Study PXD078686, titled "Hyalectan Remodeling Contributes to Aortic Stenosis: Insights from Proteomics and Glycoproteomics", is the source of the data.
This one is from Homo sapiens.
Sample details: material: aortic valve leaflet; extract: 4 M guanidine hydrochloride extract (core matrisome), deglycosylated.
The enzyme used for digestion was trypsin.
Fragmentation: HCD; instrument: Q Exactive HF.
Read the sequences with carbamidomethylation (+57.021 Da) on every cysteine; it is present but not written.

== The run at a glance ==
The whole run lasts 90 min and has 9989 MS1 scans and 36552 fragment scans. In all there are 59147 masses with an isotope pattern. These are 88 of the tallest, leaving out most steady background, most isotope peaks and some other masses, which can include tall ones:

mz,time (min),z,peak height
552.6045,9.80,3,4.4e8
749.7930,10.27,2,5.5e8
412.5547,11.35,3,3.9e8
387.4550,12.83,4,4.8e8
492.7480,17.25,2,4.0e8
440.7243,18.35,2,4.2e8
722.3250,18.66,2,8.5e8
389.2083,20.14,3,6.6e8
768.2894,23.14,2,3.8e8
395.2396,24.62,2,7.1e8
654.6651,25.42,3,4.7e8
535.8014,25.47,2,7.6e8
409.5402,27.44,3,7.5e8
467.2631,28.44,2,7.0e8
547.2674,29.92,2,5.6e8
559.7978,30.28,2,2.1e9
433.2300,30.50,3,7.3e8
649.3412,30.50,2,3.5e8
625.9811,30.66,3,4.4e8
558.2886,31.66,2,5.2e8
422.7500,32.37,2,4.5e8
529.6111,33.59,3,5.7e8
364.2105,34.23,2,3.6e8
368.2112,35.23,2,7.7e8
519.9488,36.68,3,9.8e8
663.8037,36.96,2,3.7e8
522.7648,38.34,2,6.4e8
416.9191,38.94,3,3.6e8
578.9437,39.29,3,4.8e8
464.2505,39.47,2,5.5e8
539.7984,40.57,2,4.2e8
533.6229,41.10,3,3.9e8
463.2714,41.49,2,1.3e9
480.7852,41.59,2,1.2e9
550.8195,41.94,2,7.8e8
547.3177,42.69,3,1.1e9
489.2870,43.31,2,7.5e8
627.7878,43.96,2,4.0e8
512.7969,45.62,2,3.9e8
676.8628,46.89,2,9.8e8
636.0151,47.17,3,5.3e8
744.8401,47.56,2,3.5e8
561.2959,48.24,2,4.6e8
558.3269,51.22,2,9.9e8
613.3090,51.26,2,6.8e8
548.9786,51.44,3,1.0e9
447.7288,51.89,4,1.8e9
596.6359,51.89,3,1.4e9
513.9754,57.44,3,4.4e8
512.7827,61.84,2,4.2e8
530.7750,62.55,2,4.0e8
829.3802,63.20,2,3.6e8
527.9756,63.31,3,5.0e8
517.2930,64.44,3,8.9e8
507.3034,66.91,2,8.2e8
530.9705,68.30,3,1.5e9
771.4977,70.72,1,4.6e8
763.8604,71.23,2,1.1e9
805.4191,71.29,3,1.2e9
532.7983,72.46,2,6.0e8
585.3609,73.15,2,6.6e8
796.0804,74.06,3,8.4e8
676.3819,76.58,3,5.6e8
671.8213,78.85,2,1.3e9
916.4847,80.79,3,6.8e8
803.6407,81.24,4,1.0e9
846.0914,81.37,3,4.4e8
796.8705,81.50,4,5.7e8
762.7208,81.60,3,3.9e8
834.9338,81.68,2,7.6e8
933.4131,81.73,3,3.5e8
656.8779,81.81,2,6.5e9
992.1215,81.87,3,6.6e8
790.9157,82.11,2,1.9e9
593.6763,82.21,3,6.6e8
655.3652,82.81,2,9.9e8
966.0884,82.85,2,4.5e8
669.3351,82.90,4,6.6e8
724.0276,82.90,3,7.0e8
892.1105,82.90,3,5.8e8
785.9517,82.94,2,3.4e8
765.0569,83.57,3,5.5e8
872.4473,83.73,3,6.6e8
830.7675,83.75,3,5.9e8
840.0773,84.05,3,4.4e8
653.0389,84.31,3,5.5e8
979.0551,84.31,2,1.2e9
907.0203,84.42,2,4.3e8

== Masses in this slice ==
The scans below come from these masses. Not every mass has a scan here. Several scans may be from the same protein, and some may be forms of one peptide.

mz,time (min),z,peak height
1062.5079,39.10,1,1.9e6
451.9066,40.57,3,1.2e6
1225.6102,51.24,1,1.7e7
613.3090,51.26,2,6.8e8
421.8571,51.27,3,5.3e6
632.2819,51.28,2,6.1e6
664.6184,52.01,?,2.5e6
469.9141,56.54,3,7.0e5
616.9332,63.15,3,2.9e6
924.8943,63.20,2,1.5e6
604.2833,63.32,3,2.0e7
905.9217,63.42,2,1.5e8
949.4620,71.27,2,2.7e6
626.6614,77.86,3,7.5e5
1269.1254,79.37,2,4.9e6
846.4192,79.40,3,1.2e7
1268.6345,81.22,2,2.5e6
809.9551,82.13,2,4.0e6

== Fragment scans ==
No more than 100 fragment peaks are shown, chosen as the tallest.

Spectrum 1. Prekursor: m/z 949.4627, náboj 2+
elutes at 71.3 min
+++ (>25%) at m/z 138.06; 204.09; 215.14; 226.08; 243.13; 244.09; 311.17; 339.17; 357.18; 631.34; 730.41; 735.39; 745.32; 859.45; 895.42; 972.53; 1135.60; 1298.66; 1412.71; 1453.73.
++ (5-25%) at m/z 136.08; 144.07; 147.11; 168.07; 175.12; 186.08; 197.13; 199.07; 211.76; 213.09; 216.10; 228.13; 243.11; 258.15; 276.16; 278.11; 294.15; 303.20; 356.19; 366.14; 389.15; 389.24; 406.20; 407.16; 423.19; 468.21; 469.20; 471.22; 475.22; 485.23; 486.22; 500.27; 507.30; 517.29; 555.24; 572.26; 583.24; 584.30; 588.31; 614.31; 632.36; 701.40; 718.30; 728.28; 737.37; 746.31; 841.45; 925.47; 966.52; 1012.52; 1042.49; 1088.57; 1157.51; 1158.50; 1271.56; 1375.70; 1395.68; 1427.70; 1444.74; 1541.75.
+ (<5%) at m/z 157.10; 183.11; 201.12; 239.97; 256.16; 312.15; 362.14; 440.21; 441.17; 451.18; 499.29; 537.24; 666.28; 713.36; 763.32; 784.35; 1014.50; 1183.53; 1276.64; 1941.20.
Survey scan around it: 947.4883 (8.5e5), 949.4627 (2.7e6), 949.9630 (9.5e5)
Peak identities:
136.08	Y immonium
147.11	y1
215.14	int. LE-CO
216.10	a2
226.08	b2-H2O
228.13	int. NL
243.11	int. NQ
243.13	int. LE
244.09	b2
258.15	y2-H2O
276.16	y2
278.11	int. NY
339.17	b3-H2O
356.19	int. NQL
357.18	b3
389.15	int. ENY-H2O
389.24	y3
406.20	int. YLE
407.16	int. ENY
441.17	int. NYY
468.21	b4-H2O
471.22	int. NLEN
485.23	int. NQLE
486.22	b4
499.29	y4-H2O
500.27	y4-NH3
517.29	y4
583.24	b5-NH3
614.31	y5-NH3
631.34	y5
730.41	y6
745.32	b6-H2O
746.31	b6-NH3
763.32	b6
841.45	y7-H2O
859.45	y7
972.53	y8
1135.60	y9
1298.66	y10
1395.68	y11-NH3
1412.71	y11
1541.75	y12
Match: ENLENYYLEVNQLEK - 99%

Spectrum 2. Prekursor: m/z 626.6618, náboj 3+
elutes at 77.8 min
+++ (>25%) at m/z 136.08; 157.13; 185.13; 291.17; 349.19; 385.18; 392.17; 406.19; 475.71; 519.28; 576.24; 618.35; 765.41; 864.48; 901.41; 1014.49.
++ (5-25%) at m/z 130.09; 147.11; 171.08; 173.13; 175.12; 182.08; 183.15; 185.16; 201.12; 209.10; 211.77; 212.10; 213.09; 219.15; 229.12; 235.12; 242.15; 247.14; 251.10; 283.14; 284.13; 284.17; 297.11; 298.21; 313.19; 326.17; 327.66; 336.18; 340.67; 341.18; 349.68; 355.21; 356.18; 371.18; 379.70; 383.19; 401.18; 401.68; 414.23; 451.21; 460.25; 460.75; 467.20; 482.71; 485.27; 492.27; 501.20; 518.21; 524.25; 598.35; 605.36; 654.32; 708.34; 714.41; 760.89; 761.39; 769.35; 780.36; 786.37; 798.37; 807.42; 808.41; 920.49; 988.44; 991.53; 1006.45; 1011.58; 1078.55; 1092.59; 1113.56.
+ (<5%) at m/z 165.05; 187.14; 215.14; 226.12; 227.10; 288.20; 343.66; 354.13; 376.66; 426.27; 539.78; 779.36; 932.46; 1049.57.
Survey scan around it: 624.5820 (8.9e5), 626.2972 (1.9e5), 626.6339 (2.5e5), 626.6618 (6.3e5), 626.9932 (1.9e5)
Peak identities:
130.09	y1-NH3
147.11	y1
284.13	int. EGP
291.17	y3
326.17	int. PID
383.19	int. GPID
385.18	b7-NH3++
406.19	y4
451.21	b8++
519.28	y5
576.24	b5
618.35	y6
765.41	y7
769.35	b7-NH3
864.48	y8
901.41	b8
1014.49	b9
1092.59	y10
1113.56	b10
Match: KCTEGPIDLVFVIDGSK - 99%
Another precursor seems to contribute: KVADALTNAVAHVDDMPNALSALSDLHAHK, 5+, precursor 625.72. Ions: y2 284.17, y3 355.21, b4 414.23, b5 485.27, y4 492.27, y5 605.36, y8 920.49, y9 991.53

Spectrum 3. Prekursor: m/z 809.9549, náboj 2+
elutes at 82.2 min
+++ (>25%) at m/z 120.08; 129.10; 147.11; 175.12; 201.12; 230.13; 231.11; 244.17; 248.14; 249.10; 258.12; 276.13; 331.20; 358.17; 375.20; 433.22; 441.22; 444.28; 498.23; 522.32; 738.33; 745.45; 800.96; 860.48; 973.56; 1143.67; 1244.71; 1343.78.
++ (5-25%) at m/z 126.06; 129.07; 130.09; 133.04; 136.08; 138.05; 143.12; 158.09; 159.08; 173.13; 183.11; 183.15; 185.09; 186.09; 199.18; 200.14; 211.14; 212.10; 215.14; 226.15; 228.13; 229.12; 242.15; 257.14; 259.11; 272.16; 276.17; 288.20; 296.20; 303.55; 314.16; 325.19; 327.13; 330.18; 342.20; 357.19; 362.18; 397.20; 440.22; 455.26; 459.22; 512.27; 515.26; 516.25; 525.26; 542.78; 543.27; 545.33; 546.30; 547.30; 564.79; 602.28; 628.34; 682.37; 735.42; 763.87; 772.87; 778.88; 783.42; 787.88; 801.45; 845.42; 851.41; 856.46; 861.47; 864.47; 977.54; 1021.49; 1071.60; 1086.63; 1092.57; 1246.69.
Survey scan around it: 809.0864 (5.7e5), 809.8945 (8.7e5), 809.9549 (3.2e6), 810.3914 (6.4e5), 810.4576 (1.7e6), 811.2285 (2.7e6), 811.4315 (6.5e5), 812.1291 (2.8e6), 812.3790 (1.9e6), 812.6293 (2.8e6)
Peak identities:
120.08	F immonium
129.10	y1-H2O
130.09	y1-NH3
147.11	y1
159.08	int. TG
173.13	int. VT-CO
183.11	int. VT-H2O
185.09	int. SP
201.12	int. VT
215.14	int. LT
226.15	y2-H2O
229.12	int. ID
244.17	y2
248.14	a2
258.12	b2-H2O
259.11	b2-NH3
272.16	int. TGI
276.13	b2
331.20	y3
342.20	int. IID
357.19	b3-H2O
358.17	b3-NH3
375.20	b3
444.28	y4
459.22	b4-NH3
515.26	b5-H2O
516.25	b5-NH3
545.33	y5
628.34	b6-H2O
745.45	y7
856.46	b8-H2O
860.48	y8
973.56	y9
1143.67	y11
1244.71	y12
1343.78	y13
Match: QFVTGIIDSLTISPK - 99%

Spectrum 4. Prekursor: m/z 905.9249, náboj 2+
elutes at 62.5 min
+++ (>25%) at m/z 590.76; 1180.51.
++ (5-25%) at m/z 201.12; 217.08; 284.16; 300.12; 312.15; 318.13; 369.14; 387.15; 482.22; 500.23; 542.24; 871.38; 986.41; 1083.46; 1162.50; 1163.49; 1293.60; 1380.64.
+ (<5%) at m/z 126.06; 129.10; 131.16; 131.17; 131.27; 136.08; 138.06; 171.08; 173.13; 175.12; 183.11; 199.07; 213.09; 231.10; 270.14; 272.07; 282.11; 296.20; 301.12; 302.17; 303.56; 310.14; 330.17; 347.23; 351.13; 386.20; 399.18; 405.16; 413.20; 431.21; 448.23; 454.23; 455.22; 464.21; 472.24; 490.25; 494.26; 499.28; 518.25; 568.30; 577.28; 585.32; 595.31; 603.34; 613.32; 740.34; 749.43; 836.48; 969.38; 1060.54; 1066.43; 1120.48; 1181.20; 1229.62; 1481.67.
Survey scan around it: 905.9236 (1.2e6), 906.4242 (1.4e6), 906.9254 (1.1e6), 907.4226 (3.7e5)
Peak identities:
136.08	Y immonium
173.13	a2
175.12	y1
183.11	b2-H2O
199.07	int. SE-H2O
201.12	b2
213.09	int. PD
217.08	int. SE
231.10	int. ET
300.12	int. SET-H2O
302.17	a3
310.14	int. PPD
312.15	b3-H2O
318.13	int. SET
330.17	b3
405.16	int. SETS
413.20	b4-H2O
431.21	b4
448.23	y3
490.25	a5
500.23	b5-H2O
518.25	b5
542.24	y8++
577.28	y4
590.76	y9++
613.32	b6-H2O
740.34	y5
871.38	y6
969.38	y7-NH3
986.41	y7
1066.43	y8-NH3
1083.46	y8
1162.50	y9-H2O
1163.49	y9-NH3
1180.51	y9
1293.60	y10
1380.64	y11
1481.67	y12
Match: ISETSLPPDMYECLR - 99%

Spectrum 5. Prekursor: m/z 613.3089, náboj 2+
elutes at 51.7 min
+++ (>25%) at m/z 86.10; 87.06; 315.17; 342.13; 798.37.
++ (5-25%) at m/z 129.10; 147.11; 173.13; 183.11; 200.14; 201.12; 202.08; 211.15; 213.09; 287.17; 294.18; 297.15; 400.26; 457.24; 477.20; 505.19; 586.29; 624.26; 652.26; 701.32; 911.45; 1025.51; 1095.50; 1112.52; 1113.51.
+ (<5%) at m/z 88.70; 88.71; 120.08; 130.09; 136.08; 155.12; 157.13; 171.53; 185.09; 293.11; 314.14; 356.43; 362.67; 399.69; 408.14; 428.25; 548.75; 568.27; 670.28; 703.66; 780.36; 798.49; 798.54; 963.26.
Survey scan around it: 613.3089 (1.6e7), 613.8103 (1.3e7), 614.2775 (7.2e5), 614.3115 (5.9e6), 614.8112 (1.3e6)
Peak identities:
86.10	L/I immonium
87.06	N immonium
120.08	F immonium
129.10	y1-H2O
130.09	y1-NH3
136.08	Y immonium
147.11	y1
173.13	a2
183.11	b2-H2O
185.09	int. PD-CO
201.12	b2
202.08	int. SN
213.09	int. PD
287.17	a3
293.11	int. EY
294.18	y2
297.15	b3-H2O
315.17	b3
342.13	int. PDE
399.69	y6++
400.26	a4
408.14	int. DEY
428.25	b4
457.24	y3
505.19	int. PDEY
568.27	y4-H2O
586.29	y4
652.26	int. PDEYF
701.32	y5
780.36	y6-H2O
798.37	y6
911.45	y7
1095.50	y9-NH3
1112.52	y9
Match: ISNIPDEYFK - 99%

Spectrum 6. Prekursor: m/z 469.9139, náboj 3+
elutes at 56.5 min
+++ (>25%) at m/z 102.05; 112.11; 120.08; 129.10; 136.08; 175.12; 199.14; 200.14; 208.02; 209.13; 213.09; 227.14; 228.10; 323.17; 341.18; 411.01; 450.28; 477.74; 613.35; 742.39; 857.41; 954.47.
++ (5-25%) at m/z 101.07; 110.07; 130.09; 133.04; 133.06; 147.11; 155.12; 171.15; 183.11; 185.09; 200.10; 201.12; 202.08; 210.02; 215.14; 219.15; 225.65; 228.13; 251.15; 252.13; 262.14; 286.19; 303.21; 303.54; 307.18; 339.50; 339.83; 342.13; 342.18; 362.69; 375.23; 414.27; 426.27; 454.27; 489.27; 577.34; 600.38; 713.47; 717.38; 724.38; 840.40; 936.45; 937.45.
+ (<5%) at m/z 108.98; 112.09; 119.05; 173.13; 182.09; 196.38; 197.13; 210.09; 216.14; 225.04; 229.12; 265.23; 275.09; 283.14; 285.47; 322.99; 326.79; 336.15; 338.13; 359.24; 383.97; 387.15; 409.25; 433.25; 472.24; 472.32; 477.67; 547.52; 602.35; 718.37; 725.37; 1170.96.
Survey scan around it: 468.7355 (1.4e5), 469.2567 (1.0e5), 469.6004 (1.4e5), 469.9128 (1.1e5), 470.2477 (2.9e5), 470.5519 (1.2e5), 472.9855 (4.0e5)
Peak identities:
102.05	E immonium
112.09	R-NH3 immonium
112.11	a1
120.08	F immonium
136.08	Y immonium
175.12	y1
185.09	int. PD-CO
199.14	a2
200.14	int. NI-CO
202.08	int. SN
209.13	b2-H2O
213.09	int. PD
225.65	y3++
227.14	b2
228.13	int. NI
286.19	y2-NH3
303.21	y2
307.18	y4++
323.17	b3-H2O
341.18	b3
342.13	int. PDE
362.69	y5-H2O++
426.27	a4
433.25	y3-NH3
450.28	y3
454.27	b4
477.74	y7++
613.35	y4
724.38	y5-H2O
725.37	y5-NH3
742.39	y5
840.40	y6-NH3
857.41	y6
936.45	y7-H2O
937.45	y7-NH3
954.47	y7
Match: [+26.0157]-ISNIPDEYFKR - 90%

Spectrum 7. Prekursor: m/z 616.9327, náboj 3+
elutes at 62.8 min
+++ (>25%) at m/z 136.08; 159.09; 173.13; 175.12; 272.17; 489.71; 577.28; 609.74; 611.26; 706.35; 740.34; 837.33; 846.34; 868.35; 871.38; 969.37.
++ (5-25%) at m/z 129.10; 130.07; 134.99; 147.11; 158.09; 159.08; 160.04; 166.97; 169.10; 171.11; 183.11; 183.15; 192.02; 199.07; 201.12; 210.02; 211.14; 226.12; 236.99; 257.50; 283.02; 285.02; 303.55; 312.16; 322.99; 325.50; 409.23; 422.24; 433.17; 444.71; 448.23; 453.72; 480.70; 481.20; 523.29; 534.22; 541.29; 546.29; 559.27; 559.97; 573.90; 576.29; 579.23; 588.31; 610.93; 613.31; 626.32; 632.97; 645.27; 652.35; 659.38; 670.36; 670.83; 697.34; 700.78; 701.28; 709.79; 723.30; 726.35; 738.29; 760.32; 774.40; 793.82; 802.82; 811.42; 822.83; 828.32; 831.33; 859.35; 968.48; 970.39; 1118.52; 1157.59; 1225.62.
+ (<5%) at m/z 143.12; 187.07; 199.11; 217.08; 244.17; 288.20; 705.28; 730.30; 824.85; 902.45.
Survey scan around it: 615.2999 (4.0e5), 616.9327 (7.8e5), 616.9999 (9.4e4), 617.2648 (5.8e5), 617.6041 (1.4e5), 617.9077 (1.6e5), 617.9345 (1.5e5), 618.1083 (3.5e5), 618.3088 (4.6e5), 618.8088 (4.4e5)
Compared with scan 4, the neutral mass is about 37.94 Da heavier. The peaks in common include scan 4's b2, y1, y3, y4, y5 and y6. Shifted by that mass, divided by the ion's charge: scan 4's y9++ to 609.74.
Peak identities:
136.08	Y immonium
158.09	y1-NH3
173.13	a2
175.12	y1
183.11	b2-H2O
201.12	b2
288.20	y2
312.16	b3-H2O
448.23	y3
559.27	y4-H2O
577.28	y4
609.74	y9++
610.93	prec-H2O+++
611.26	prec-NH3+++
700.78	y11-H2O++
701.28	y11-NH3++
709.79	y11++
740.34	y5
760.32	y12++
859.35	y14-H2O++
868.35	y14++
871.38	y6
Match: ISETSLPPDMYECLR, carrying a calcium ion in place of two protons (+37.947 Da) at an undetermined site - 90%

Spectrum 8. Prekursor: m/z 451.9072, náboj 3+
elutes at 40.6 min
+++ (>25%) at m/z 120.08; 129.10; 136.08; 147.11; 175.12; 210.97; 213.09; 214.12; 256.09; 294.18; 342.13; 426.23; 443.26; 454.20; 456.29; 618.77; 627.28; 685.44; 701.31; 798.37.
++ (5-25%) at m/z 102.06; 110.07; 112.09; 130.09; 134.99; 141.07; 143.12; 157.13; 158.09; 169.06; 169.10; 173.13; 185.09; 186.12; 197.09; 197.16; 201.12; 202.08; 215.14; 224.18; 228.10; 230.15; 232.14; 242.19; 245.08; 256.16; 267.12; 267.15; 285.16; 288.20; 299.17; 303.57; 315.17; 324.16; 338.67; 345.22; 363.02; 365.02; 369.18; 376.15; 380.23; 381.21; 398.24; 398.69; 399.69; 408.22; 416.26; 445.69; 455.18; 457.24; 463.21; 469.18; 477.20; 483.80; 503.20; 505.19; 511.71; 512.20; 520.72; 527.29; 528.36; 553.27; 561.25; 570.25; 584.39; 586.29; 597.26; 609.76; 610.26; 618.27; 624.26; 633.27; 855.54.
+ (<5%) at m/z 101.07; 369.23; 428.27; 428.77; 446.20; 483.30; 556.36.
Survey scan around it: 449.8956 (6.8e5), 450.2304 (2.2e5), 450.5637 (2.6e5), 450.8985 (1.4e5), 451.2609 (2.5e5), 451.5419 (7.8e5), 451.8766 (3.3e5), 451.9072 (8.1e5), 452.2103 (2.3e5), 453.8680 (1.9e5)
Against scan 5, the neutral mass is about 128.10 Da heavier. The peaks in common include that scan's y1, y2, y3, y4, y5, y6 and y6++. Shifted by that mass: scan 5's b3 to 443.26 (b4 here).
Peak identities:
102.06	E immonium
120.08	F immonium
129.10	y1-H2O
130.09	y1-NH3
136.08	Y immonium
147.11	y1
224.18	b2-H2O
242.19	b2
294.18	y2
315.17	int. ISN
342.13	int. PDE
399.69	y6++
426.23	b4-NH3
443.26	b4
457.24	y3
505.19	int. PDEY
586.29	y4
701.31	y5
798.37	y6
Match: KISNIPDEYFK - 99%

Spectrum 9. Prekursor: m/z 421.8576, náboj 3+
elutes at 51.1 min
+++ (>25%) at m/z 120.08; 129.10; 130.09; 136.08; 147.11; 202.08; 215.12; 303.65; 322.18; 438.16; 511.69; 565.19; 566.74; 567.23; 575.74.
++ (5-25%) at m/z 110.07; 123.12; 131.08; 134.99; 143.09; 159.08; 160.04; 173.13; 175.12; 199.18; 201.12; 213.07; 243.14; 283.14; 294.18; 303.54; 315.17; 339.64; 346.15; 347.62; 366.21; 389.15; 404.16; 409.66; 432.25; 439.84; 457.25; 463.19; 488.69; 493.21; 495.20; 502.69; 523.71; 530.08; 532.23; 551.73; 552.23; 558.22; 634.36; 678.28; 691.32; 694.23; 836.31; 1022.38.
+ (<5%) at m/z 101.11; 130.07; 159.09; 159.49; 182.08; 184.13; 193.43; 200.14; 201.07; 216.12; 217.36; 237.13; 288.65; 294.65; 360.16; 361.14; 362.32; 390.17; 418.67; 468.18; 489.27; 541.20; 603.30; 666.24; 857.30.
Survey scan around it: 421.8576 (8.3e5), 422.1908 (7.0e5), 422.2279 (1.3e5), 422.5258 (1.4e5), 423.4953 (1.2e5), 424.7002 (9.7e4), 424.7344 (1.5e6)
Relative to scan 5, this peptide measures about 37.95 Da heavier. Shared peaks include that scan's b2, b3, y1, y2 and y3. Shifted by that mass, divided by the ion's charge: that scan's y6 to 836.31, y6++ to 418.67.
Peak identities:
101.11	K immonium
120.08	F immonium
129.10	y1-H2O
130.09	y1-NH3
136.08	Y immonium
147.11	y1
173.13	a2
201.12	b2
202.08	int. SN
294.18	y2
315.17	b3
409.66	y6-H2O++
418.67	y6++
457.25	y3
523.71	y8-NH3++
532.23	y8++
566.74	y9-H2O++
567.23	y9-NH3++
575.74	y9++
678.28	b6
836.31	y6
Match: ISNIPDEYFK and a calcium ion in place of two protons (+37.947 Da), position not fixed by the fragments - 90%

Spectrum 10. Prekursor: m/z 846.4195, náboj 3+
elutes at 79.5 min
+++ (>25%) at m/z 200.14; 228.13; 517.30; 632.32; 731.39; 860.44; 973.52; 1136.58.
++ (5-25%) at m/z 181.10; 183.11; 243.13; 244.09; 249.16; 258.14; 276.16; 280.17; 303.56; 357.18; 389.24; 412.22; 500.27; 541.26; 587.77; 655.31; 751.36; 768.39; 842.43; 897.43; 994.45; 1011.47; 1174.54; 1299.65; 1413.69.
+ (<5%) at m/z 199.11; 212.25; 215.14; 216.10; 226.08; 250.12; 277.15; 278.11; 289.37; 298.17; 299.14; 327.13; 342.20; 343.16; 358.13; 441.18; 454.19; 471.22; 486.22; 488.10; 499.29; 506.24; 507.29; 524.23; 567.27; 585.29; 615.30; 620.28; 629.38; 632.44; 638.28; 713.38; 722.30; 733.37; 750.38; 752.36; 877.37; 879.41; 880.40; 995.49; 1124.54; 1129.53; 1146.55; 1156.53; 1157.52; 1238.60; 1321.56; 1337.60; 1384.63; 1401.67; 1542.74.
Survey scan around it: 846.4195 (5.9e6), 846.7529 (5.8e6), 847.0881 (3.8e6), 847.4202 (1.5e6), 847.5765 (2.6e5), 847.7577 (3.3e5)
Against scan 1, this peptide measures about 639.33 Da heavier. Recurring here: scan 1's y2, y3 and y4.
Peak identities:
181.10	int. PT-H2O
199.11	int. PT
200.14	a2
215.14	int. LE-CO
216.10	int. NE-CO
226.08	int. NE-H2O
228.13	b2
243.13	int. LE
244.09	int. NE
249.16	int. YL-CO
250.12	int. NY-CO
258.14	y2-H2O
276.16	y2
277.15	int. YL
278.11	int. NY
280.17	int. PTV-H2O
298.17	int. PTV
299.14	int. YY-CO
327.13	int. YY
342.20	int. LEV
343.16	int. VNE
357.18	int. ENL
358.13	int. NEN
389.24	y3
412.22	int. PTVN
441.18	int. NYY
471.22	int. NENL
486.22	int. ENLE
499.29	y4-H2O
500.27	y4-NH3
507.29	b5-H2O
517.30	y4
541.26	int. PTVNE
615.30	y5-NH3
632.32	y5
655.31	int. PTVNEN
713.38	y6-H2O
731.39	y6
750.38	b7-H2O
751.36	b7-NH3
768.39	b7
842.43	y7-H2O
860.44	y7
973.52	y8
1136.58	y9
1146.55	y19-H2O++
1238.60	b11
1299.65	y10
1384.63	b12-NH3
1401.67	b12
1413.69	y11
1542.74	y12
Match: NIPTVNENLENYYLEVN[+0.9840]QLEK - 99%

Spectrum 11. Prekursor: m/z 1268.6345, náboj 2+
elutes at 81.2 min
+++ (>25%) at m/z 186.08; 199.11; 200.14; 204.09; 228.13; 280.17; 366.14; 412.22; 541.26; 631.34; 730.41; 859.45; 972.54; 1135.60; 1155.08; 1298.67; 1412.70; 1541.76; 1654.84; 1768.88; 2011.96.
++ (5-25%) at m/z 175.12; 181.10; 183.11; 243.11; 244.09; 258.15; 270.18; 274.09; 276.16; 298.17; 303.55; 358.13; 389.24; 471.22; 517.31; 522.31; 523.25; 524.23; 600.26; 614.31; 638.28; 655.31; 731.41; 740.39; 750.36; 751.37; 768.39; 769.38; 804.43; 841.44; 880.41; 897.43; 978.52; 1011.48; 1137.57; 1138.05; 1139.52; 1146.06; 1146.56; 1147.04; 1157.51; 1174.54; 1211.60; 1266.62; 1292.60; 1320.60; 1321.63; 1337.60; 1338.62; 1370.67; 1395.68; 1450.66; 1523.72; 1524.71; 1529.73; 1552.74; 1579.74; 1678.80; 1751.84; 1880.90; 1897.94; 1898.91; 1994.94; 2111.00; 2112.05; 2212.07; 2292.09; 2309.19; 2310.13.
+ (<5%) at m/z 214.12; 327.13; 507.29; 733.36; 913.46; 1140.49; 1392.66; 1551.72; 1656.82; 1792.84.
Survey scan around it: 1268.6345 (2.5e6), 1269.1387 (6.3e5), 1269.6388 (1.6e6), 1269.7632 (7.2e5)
Compared with scan 10, this peptide measures about 0.98 Da lighter. The peaks in common include scan 10's b2, b7, y2, y3 and y4. Moved by the same mass: scan 10's y5 to 631.34, y6 to 730.41, y7 to 859.45, y8 to 972.54, y9 to 1135.60.
Peak identities:
181.10	int. PT-H2O
199.11	int. PT
200.14	a2
214.12	int. VN
228.13	b2
243.11	int. NQ
244.09	int. NE
258.15	y2-H2O
276.16	y2
280.17	int. PTV-H2O
298.17	int. PTV
358.13	int. NEN
389.24	y3
412.22	int. PTVN
471.22	int. NENL
507.29	b5-H2O
517.31	y4
541.26	int. PTVNE
614.31	y5-NH3
631.34	y5
655.31	int. PTVNEN
730.41	y6
751.37	b7-NH3
768.39	b7
841.44	y7-H2O
859.45	y7
972.54	y8
1135.60	y9
1146.06	y19-H2O++
1146.56	y19-NH3++
1155.08	y19++
1211.60	y20++
1298.67	y10
1395.68	y11-NH3
1412.70	y11
1523.72	y12-H2O
1524.71	y12-NH3
1541.76	y12
1654.84	y13
1751.84	y14-NH3
1768.88	y14
1880.90	y15-NH3
1897.94	y15
1994.94	y16-NH3
2011.96	y16
2212.07	y18
2292.09	y19-NH3
Match: NIPTVNENLENYYLEVNQLEK - 99%

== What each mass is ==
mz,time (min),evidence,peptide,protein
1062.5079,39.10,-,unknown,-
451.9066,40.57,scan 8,KISNIPDEYFK,LUM
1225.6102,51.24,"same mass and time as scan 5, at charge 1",ISNIPDEYFK,LUM
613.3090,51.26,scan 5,ISNIPDEYFK,LUM
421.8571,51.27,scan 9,ISNIPDEYFK with a calcium ion in place of two protons (+37.947 Da); the site is not settled,LUM
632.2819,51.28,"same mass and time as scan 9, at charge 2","ISNIPDEYFK plus a calcium ion in place of two protons (+37.947 Da), site not determined",LUM
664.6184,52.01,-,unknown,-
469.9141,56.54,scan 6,[+26.0157]-ISNIPDEYFKR,LUM
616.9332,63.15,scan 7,ISETSLPPDMYECLR with a calcium ion in place of two protons (+37.947 Da); the site is not settled,LUM
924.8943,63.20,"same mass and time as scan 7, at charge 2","ISETSLPPDMYECLR, carrying a calcium ion in place of two protons (+37.947 Da) at an undetermined site",LUM
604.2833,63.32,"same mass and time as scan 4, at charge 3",ISETSLPPDMYECLR,LUM
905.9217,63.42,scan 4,ISETSLPPDMYECLR,LUM
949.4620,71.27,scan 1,ENLENYYLEVNQLEK,LUM
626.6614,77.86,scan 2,KCTEGPIDLVFVIDGSK,MATN2
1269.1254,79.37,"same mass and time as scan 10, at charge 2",NIPTVNENLENYYLEVN[+0.9840]QLEK,LUM
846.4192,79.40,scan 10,NIPTVNENLENYYLEVN[+0.9840]QLEK,LUM
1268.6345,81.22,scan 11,NIPTVNENLENYYLEVNQLEK,LUM
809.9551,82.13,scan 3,QFVTGIIDSLTISPK,MATN2

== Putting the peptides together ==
- Scans 1, 4, 5, 6, 7, 8, 9, 10 and 11: 6 peptides of Lumican (LUM, P51884). These scans cover residues 216-227, 268-288 and 316-330 of its 338 residues.
- Scans 2 and 3: 2 peptides of Matrilin-2 (MATN2, O00339). These scans cover residues 648-664 and 676-690 of its 956 residues.